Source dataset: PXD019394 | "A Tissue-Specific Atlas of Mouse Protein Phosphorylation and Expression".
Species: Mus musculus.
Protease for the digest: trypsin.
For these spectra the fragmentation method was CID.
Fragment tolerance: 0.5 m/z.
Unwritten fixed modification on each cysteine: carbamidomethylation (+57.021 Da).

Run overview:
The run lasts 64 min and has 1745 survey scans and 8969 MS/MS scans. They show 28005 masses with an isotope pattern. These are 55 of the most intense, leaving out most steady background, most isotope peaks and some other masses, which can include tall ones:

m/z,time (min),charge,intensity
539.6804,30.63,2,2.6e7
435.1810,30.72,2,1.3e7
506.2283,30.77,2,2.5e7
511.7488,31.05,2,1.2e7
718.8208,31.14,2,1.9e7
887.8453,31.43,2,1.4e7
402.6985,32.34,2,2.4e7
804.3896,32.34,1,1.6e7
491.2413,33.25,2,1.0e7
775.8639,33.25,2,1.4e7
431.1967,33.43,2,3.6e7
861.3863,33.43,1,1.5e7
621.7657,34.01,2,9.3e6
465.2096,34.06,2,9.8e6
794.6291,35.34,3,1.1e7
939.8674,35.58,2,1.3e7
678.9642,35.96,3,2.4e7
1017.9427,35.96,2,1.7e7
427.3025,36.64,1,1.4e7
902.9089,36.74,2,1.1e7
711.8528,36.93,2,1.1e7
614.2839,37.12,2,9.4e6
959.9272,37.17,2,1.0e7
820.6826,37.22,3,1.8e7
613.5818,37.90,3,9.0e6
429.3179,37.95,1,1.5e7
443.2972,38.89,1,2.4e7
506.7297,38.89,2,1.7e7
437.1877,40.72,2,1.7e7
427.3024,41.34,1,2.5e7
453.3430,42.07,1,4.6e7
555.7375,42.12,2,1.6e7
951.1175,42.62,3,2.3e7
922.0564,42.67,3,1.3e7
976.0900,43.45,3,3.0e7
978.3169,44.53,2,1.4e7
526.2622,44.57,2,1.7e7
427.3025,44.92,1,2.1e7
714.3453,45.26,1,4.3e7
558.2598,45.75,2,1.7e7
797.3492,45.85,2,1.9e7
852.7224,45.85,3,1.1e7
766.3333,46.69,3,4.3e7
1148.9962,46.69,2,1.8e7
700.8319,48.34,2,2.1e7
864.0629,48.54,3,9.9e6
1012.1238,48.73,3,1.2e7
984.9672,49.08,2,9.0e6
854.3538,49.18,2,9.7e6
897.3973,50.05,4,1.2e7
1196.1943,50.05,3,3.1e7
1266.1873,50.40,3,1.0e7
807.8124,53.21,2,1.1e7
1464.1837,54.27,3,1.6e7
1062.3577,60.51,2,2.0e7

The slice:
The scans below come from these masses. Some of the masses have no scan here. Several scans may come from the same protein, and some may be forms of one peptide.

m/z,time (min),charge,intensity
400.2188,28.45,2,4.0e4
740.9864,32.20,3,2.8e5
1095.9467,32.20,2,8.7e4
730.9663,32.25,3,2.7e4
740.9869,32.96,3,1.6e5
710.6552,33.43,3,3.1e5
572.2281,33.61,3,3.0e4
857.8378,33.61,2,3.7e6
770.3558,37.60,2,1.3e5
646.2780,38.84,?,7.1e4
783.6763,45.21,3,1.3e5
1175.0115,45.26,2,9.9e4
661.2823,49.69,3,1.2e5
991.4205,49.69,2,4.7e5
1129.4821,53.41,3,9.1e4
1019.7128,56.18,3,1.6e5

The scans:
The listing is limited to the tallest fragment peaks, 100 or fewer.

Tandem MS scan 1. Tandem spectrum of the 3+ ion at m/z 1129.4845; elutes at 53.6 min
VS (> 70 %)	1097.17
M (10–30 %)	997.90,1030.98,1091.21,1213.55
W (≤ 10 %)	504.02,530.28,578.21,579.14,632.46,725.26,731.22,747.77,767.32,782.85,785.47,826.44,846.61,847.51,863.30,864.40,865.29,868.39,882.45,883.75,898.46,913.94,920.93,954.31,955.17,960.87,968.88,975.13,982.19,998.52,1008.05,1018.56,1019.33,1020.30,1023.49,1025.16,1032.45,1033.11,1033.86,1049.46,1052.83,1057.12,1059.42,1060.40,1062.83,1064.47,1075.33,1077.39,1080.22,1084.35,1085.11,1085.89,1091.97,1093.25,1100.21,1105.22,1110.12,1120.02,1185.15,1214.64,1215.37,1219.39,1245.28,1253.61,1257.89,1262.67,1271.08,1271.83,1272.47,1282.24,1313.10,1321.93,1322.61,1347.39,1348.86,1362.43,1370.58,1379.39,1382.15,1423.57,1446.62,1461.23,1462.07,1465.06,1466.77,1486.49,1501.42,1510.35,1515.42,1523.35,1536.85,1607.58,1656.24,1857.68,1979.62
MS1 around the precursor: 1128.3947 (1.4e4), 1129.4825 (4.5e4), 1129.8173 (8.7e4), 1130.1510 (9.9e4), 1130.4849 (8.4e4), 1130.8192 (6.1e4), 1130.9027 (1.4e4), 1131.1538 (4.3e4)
Putative peptide: VTS(+79.97)PIS(+79.97)TDGMAEELTMDGVTGEHPQIPNGSR, medium, 65% / VTS(+79.97)PIST(+79.97)DGMAEELTMDGVTGEHPQIPNGSR, very low, 10% / VT(+79.97)SPIS(+79.97)TDGMAEELTMDGVTGEHPQIPNGSR, very low, 10% / VT(+79.97)S(+79.97)PISTDGMAEELTMDGVTGEHPQIPNGSR, very low, 5%
The fragments leave the site open.
Fragment annotation for the leading candidate: b5 (578.21) | y8 (868.39) | y17²⁺ (898.46) | b17-H3PO4²⁺ (920.93) | y18²⁺ (955.17) | b17-H2O²⁺ (960.87) | b18²⁺ (998.52) | b20-H3PO4²⁺ (1049.46) | parent-H3PO4³⁺ (1097.17) | y22²⁺ (1185.15) | y23²⁺ (1213.55) | y24²⁺ (1271.08) | y25²⁺ (1321.93) | y28-H3PO4²⁺ (1461.23) | y28²⁺ (1510.35)

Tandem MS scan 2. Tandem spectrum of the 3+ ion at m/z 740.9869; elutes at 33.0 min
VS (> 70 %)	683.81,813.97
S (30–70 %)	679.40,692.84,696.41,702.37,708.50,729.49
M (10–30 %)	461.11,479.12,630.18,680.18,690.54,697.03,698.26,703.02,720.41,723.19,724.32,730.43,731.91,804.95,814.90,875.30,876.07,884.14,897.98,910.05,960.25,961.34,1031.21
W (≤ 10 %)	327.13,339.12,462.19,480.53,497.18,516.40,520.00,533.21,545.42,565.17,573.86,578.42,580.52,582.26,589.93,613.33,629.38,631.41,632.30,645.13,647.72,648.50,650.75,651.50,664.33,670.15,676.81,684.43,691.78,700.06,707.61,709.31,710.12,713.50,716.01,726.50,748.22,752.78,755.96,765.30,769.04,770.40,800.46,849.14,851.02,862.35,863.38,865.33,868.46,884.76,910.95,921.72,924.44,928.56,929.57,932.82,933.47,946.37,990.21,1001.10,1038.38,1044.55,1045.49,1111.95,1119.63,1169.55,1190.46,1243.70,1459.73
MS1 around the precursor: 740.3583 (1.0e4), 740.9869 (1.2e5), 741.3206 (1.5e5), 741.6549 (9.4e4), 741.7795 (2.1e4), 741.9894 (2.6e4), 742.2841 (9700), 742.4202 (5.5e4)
Putative peptide: DGPSS(+79.97)APATPTKAPYSPTTS(+79.97)K, low, 45% / DGPSS(+79.97)APATPTKAPYSPTT(+79.97)SK, very low, 20% / DGPSS(+79.97)APATPTKAPYSPT(+79.97)TSK, very low, 15% / DGPSS(+79.97)APATPTKAPYS(+79.97)PTTSK, very low, 10%
The fragments leave the site open.
Fragment annotation for the leading candidate: b4-H2O (339.12) | b6-H3PO4 (497.18) | y10²⁺ (580.52) | b13-H3PO4²⁺ or y11-H3PO4²⁺ (582.26) | y5 (613.33) | y12²⁺ (679.40) | y19³⁺ (683.81) | y20³⁺ (703.02) | parent-H3PO4³⁺ (708.50) | y13²⁺ (729.49) | b16-H3PO4²⁺ (755.96) | y16-H3PO4²⁺ (800.46) | b16²⁺ or y15-H2O²⁺ (804.95) | y15²⁺ (813.97) | y8-H3PO4 (862.35) | y17-H3PO4²⁺ (884.14) | y8 (960.25) | y9 (1031.21) | b12 (1190.46)

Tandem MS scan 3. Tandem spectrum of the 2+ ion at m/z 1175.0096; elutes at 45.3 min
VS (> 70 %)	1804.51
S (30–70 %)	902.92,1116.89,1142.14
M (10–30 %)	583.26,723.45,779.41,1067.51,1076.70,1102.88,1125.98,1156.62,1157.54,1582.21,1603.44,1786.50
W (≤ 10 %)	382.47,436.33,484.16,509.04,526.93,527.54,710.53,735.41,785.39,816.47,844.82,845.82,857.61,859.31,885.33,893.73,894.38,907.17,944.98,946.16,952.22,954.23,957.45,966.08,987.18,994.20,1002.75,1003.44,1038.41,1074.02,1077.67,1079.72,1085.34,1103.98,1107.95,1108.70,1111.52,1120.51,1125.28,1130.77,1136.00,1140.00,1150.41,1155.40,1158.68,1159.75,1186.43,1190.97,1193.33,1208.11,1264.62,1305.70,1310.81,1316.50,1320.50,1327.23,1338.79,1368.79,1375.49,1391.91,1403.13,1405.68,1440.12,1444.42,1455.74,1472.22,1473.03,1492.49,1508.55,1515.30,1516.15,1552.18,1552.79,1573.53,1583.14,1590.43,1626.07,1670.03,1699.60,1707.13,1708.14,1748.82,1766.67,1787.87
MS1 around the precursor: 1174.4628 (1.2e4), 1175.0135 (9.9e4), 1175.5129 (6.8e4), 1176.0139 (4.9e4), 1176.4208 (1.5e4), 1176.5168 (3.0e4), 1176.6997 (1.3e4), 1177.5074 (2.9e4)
Putative peptide: NTETVPSQNNSGSSS(+79.97)PVFNFR, fairly high, 95%
Fragment annotation: y3 (436.33) | y4 (583.26) | y6 (779.41) | y16²⁺ (902.92) | y18²⁺ (1002.75) | b10-H2O or y19²⁺ (1067.51) | b10 (1085.34) | y9 (1120.51) | parent-H3PO4²⁺ (1125.98) | b11-NH3 (1155.40) | y11 (1264.62) | b13 (1316.50) | y13 (1492.49) | b17-H2O (1748.82) | b17 (1766.67) | y16 (1804.51)

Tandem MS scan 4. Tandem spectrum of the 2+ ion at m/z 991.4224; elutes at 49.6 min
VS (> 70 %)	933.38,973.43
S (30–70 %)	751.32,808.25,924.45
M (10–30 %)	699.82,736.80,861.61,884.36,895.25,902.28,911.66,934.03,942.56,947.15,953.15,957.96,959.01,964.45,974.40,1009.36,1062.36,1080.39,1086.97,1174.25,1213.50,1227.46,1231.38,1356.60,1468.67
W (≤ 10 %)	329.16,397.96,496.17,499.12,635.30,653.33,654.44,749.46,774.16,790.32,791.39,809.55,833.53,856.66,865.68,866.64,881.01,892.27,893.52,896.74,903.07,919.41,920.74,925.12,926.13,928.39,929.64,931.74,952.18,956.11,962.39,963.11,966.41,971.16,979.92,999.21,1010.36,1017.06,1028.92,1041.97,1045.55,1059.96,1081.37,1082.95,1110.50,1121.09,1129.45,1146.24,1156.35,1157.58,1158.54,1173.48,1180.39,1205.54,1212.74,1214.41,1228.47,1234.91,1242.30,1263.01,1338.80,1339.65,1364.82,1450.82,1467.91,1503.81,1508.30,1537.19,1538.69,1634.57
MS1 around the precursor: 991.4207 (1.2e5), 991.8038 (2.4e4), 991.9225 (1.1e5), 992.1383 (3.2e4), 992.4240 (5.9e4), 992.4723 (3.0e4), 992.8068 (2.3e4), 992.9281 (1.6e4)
Putative peptide: ISDYFEFAGGSGPGTS(+79.97)PGR, fairly high, 95%
Fragment annotation: y3 (329.16) | y4 (496.17) | y5-H3PO4 (499.12) | y7-H3PO4 (653.33) | y6 (654.44) | y7 (751.32) | y8-H2O (790.32) | y8-NH3 (791.39) | y8 (808.25) | b7-H2O (884.36) | y9 (895.25) | b7 (902.28) | parent-H3PO4²⁺ (942.56) | y10 (952.18) | b8 (973.43) | b8+i (974.40) | y11 (1009.36) | y11+i (1010.36) | y12-H2O (1062.36) | y12 (1080.39) | y12+i (1081.37) | y13-H3PO4 (1129.45) | b11-H2O (1156.35) | b11 (1174.25) | b12-H2O (1213.50) | b12-H2O+i (1214.41) | y13 (1227.46) | y13+i (1228.47) | b12 (1231.38) | y14 (1356.60) | b15-H2O (1468.67)

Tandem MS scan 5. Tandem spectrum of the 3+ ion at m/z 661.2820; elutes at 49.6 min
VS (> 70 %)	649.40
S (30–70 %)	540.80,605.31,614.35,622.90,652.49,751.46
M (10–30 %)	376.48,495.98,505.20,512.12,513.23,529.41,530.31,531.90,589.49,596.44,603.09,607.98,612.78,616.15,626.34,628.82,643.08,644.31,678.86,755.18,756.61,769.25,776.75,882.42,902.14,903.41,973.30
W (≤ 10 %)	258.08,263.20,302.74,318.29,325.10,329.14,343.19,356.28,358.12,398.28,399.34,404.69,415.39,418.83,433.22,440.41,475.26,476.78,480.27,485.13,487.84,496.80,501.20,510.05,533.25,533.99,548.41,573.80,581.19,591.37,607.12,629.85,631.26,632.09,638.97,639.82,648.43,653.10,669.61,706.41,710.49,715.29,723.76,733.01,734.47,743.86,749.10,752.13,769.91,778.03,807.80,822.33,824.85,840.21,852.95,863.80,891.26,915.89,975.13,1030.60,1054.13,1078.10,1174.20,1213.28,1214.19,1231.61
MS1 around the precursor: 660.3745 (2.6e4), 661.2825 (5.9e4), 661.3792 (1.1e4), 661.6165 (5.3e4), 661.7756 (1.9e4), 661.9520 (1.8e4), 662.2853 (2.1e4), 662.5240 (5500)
The same neutral mass as scan 4, in a different charge state and at about the same time. Shared peaks include that scan's b7, b8, y3, y4 and y7.
Putative peptide: ISDYFEFAGGSGPGTS(+79.97)PGR, high, 98%
Fragment annotation: y3 (329.14) | y10²⁺ (476.78) | y4 (495.98) | y4+i (496.80) | y11²⁺ (505.20) | y12²⁺ (540.80) | y13-H2O²⁺ (605.31) | y13²⁺ (614.35) | b12²⁺ (616.15) | b5 (626.34) | parent-H3PO4³⁺ (628.82) | y7-H3PO4 (653.10) | y14²⁺ (678.86) | y7 (751.46) | b6 (755.18) | y17-H2O²⁺ (882.42) | y17²⁺ (891.26) | b7 (902.14) | b8 (973.30)

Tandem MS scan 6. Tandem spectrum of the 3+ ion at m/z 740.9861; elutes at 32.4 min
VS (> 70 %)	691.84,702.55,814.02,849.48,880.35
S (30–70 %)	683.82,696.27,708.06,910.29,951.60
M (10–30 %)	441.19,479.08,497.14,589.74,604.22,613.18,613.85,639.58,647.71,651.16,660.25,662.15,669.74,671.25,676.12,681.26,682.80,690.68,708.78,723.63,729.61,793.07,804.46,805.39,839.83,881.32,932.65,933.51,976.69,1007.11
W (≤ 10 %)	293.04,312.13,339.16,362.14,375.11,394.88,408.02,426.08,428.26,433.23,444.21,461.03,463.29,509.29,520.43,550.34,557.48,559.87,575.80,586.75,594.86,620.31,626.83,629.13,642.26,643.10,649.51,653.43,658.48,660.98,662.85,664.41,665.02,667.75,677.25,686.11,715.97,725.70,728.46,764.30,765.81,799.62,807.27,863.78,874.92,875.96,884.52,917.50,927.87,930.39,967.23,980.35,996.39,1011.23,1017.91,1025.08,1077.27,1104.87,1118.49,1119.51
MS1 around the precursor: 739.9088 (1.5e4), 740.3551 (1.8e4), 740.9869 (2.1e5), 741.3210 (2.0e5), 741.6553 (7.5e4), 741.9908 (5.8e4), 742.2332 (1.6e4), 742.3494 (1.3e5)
Putative peptide: DGPSS(+79.97)APAT(+79.97)PTKAPYSPTTSK, low, 60% / DGPS(+79.97)SAPAT(+79.97)PTKAPYSPTTSK, very low, 35%
The fragments leave the site open.
Fragment annotation for the leading candidate: b5-H3PO4 (426.08) | b6-H3PO4 (497.14) | b12-H3PO4²⁺ (586.75) | y6 (620.31) | y12²⁺ (639.58) | b13-H2O²⁺ (662.15) | b13²⁺ or b14-H3PO4²⁺ (671.25) | y19³⁺ (683.82) | y20³⁺ (702.55) | parent-H3PO4³⁺ (708.06) | y13²⁺ (729.61) | y15²⁺ (814.02) | y16²⁺ (849.48) | y8 (880.35) | y8+i (881.32) | y17²⁺ (932.65) | y9 (951.60) | y18²⁺ (976.69)

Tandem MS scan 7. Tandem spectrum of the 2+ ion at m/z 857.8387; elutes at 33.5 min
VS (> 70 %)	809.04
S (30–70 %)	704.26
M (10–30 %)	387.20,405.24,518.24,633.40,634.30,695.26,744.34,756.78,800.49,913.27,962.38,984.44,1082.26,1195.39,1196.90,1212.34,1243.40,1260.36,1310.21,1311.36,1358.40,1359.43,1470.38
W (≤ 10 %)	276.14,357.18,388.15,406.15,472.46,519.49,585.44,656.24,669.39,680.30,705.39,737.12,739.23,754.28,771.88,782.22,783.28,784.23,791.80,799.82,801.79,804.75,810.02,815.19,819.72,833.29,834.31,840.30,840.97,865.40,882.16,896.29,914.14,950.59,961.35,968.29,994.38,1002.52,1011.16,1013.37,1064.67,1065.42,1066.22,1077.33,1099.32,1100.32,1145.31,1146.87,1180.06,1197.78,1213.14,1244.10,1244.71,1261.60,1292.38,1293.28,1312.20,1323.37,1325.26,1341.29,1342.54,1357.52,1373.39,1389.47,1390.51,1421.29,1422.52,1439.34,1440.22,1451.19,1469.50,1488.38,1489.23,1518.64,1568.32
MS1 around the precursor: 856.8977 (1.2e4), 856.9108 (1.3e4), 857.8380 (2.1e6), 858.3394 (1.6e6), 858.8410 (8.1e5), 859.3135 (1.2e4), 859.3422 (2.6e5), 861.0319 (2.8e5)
Putative peptide: NLEDS(+79.97)DQEADIEEK, high, 99%
Fragment annotation: y2 (276.14) | b3 (357.18) | y3-H2O (387.20) | y3 (405.24) | y3+i (406.15) | y4 (518.24) | y5 (633.40) | y5+i (634.30) | b6-H3PO4 (656.24) | y12-H3PO4²⁺ (695.26) | y6 (704.26) | y6+i (705.39) | b6-NH3 (737.12) | y12²⁺ (744.34) | b6 (754.28) | b7-H3PO4 (784.23) | parent-H3PO4²⁺ (809.04) | y7 (833.29) | y7+i (834.31) | b7 (882.16) | b8-H3PO4 (913.27) | b8-H3PO4+i (914.14) | y8 (961.35) | b9-H3PO4 (984.44) | b8 (1011.16) | b9 (1082.26) | b10-H3PO4 (1099.32) | b10-H3PO4+i (1100.32) | b11-H3PO4 (1212.34) | y10 (1243.40) | y11-H3PO4 (1260.36) | b11-H2O (1292.38) | y11 (1358.40) | y11+i (1359.43) | y12-H3PO4 (1389.47) | y12-H3PO4+i (1390.51) | y12-H2O (1469.50) | y12-NH3 or b13-H3PO4 (1470.38)

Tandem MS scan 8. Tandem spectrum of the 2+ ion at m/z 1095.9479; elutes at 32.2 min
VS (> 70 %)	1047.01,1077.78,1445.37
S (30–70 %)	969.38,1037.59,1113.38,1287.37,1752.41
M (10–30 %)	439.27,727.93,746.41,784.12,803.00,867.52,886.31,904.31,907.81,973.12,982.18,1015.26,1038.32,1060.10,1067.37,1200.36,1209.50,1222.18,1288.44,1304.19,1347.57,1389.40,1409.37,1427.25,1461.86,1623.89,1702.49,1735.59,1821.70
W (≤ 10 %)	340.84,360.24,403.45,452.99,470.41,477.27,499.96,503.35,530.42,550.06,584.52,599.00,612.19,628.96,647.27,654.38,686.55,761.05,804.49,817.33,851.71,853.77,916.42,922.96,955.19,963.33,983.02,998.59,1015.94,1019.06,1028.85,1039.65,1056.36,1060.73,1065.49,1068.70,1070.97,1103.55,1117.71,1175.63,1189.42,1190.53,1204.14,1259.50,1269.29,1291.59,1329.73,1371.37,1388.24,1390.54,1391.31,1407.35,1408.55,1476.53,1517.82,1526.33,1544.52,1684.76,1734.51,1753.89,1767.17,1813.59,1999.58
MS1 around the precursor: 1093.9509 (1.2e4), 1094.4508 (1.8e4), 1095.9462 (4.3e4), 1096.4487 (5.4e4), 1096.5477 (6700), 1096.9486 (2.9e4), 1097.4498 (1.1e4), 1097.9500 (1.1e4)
Putative peptide: EVMESAVGTSSGSGQSEES(+79.97)PR, high, 99%
Fragment annotation: b3 (360.24) | y3 (439.27) | y4-H2O (550.06) | y5-H3PO4 (599.00) | b6 (647.27) | b7 (746.41) | y6 (784.12) | y17-H3PO4²⁺ or b8 (803.00) | y17²⁺ (851.71) | y18-H3PO4²⁺ (867.52) | b9-H2O (886.31) | b9 (904.31) | y18²⁺ (916.42) | a10 (963.33) | y8 (969.38) | y19²⁺ or y20-H3PO4²⁺ (982.18) | y10-H3PO4 (1015.26) | y9-H2O (1038.32) | parent-H3PO4²⁺ (1047.01) | y9 (1056.36) | y10 (1113.38) | y12-H3PO4 (1189.42) | y11 (1200.36) | y12-H2O (1269.29) | y12 (1287.37) | y12+i (1288.44) | y14-H3PO4 (1347.57) | y13-NH3 (1371.37) | y13 (1388.24) | b15-H2O (1389.40) | b15 (1407.35) | y14 (1445.37) | b16-H2O (1476.53) | y15 (1544.52) | y17-H2O (1684.76) | y17 (1702.49) | b18-H2O (1734.51) | b18-NH3 (1735.59) | b18 (1752.41) | y18-H2O (1813.59) | b19-H3PO4 (1821.70) | b20-NH3 (1999.58)

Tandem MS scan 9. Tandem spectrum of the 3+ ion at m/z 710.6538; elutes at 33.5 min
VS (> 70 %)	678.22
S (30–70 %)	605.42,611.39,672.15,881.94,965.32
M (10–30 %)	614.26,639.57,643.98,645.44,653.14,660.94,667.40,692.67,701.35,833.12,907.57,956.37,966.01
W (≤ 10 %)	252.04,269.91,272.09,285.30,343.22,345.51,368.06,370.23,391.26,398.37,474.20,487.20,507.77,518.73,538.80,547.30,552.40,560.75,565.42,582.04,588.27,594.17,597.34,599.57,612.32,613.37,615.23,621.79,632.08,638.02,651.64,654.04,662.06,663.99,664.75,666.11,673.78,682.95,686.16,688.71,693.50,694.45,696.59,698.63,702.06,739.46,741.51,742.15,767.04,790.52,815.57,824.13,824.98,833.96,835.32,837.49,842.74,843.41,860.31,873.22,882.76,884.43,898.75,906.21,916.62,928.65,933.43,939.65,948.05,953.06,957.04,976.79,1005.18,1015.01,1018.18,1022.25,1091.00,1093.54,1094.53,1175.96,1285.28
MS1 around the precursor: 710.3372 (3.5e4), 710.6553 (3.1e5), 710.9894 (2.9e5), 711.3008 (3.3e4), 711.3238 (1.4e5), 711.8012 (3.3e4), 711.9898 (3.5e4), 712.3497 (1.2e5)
Putative peptide: TVS(+79.97)PSTIRDGPSSAPAT(+79.97)PTK, low, 40% / TVS(+79.97)PSTIRDGPSS(+79.97)APATPTK, very low, 35% / TVS(+79.97)PSTIRDGPS(+79.97)SAPATPTK, very low, 10% / TVS(+79.97)PSTIRDGPSSAPATPT(+79.97)K, very low, 5%
The fragments leave the site open.
Fragment annotation for the leading candidate: b3 (368.06) | y5 (597.34) | y18-H3PO4³⁺ (611.39) | b12²⁺ (639.57) | y18³⁺ (643.98) | b6 (653.14) | b6+i (654.04) | y7-H3PO4 (667.40) | parent-H3PO4³⁺ (678.22) | y14²⁺ (739.46) | y17-H3PO4²⁺ or y16²⁺ (833.12) | y17²⁺ (881.94) | y18-H3PO4²⁺ (916.62) | y18-H2O²⁺ (956.37) | y18²⁺ (965.32) | y19²⁺ (1015.01) | b10 (1094.53)

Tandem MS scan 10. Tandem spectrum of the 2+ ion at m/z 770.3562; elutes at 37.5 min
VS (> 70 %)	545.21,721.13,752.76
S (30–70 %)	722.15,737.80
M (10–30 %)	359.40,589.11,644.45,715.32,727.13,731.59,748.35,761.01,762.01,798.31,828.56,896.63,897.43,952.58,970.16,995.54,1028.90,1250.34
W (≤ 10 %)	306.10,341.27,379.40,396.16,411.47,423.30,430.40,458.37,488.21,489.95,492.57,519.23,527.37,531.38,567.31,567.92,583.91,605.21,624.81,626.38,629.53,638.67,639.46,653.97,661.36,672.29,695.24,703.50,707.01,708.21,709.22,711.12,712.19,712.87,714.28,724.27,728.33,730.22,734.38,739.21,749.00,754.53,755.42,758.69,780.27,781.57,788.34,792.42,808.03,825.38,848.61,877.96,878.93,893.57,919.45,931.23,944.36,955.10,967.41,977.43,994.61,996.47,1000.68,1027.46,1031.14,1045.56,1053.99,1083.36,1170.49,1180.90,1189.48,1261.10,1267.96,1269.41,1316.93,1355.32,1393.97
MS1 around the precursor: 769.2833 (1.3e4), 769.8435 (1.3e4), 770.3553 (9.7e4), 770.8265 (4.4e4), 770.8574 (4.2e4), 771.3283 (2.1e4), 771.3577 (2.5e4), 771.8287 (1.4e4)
Putative peptide: LAS(+79.97)GSSELAVGESPR, low, 60% / LASGS(+79.97)SELAVGESPR, very low, 20% / LASGSS(+79.97)ELAVGESPR, very low, 20%
The fragments leave the site open.
Fragment annotation for the leading candidate: y3-H2O (341.27) | y3 (359.40) | y4 (488.21) | y5-H2O (527.37) | y5 (545.21) | y6-H2O (626.38) | y6 (644.45) | y7 (715.32) | parent-H3PO4²⁺ (721.13) | b9-H3PO4 (798.31) | b8 (825.38) | y8 (828.56) | b9 (896.63) | b10-H3PO4 (897.43) | b10-H2O (977.43) | b10 (995.54) | b10+i (996.47) | b13-H3PO4 or y12-H2O (1170.49)

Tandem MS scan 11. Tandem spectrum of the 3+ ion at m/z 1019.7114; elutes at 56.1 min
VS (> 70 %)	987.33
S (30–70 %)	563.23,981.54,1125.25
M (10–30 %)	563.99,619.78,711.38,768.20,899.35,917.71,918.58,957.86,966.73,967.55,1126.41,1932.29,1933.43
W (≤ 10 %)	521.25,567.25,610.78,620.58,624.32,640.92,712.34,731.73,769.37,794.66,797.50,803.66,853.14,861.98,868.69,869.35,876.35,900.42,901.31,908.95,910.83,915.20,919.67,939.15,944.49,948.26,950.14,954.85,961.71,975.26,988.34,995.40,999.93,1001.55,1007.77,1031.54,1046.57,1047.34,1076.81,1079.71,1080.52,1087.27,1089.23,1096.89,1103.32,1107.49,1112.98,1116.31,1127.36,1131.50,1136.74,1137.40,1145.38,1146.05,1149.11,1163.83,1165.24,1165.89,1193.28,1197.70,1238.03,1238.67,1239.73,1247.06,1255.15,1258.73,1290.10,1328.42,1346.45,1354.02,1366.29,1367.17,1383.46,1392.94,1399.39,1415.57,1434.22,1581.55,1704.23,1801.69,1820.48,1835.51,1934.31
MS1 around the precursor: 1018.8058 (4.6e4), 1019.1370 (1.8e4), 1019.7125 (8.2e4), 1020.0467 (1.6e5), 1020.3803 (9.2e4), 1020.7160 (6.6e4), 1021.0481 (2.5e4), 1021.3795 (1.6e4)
Putative peptide: GSEEYYS(+79.97)FHES(+79.97)DLDLPEMGSGSMSSR, medium, 70%
Fragment annotation: y11²⁺ (563.23) | y5 (567.25) | y12²⁺ (619.78) | y7 (711.38) | y7+i (712.34) | y8 (768.20) | y8+i (769.37) | b13-H3PO4²⁺ (803.66) | y9 (899.35) | y9+i (900.42) | b15-H3PO4²⁺ (917.71) | b15-H2O²⁺ (957.86) | b15²⁺ or b16-H3PO4²⁺ (966.73) | parent-H3PO4³⁺ (987.33) | y18²⁺ (1007.77) | y11 (1125.25) | y11+i (1126.41) | b18²⁺ (1145.38) | y21-H3PO4²⁺ (1197.70) | y22²⁺ (1328.42) | y15 (1581.55)

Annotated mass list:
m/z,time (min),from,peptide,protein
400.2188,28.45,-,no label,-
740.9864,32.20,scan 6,DGPSS(+79.97)APAT(+79.97)PTKAPYSPTTSK (site uncertain),Vcpip1
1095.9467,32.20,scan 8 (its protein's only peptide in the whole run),EVMESAVGTSSGSGQSEES(+79.97)PR,Fbxo28 (rests on one peptide)
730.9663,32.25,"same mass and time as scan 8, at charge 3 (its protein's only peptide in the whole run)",EVMESAVGTSSGSGQSEES(+79.97)PR,Fbxo28 (rests on one peptide)
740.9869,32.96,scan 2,DGPSS(+79.97)APATPTKAPYSPTTS(+79.97)K (site uncertain),Vcpip1
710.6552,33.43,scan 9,TVS(+79.97)PSTIRDGPSSAPAT(+79.97)PTK (site uncertain),Vcpip1
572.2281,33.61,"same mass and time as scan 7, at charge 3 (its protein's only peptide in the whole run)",NLEDS(+79.97)DQEADIEEK,Smco2 (rests on one peptide)
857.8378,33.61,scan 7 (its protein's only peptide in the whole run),NLEDS(+79.97)DQEADIEEK,Smco2 (rests on one peptide)
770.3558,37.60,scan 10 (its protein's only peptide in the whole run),LAS(+79.97)GSSELAVGESPR (site uncertain),Snx7 (rests on one peptide)
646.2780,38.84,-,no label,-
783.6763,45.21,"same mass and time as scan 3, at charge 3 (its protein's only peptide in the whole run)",NTETVPSQNNSGSSS(+79.97)PVFNFR,Camsap3 (rests on one peptide)
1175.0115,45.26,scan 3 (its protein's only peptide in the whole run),NTETVPSQNNSGSSS(+79.97)PVFNFR,Camsap3 (rests on one peptide)
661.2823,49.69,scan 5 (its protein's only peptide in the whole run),ISDYFEFAGGSGPGTS(+79.97)PGR,Tlk2 (rests on one peptide)
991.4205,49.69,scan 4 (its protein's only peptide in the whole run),ISDYFEFAGGSGPGTS(+79.97)PGR,Tlk2 (rests on one peptide)
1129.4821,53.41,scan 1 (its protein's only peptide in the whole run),VTS(+79.97)PIS(+79.97)TDGMAEELTMDGVTGEHPQIPNGSR (site uncertain),Prdm4 (rests on one peptide)
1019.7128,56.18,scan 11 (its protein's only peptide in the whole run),GSEEYYS(+79.97)FHES(+79.97)DLDLPEMGSGSMSSR (uncertain),"Kdf1 (or a close relative), if the peptide is right (rests on one peptide)"

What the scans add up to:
- Scans 2, 6 and 9: 2 peptides of Deubiquitinating protein VCPIP1 (Vcpip1, Q8CDG3). These scans cover residues 744-772 of its 1220 residues.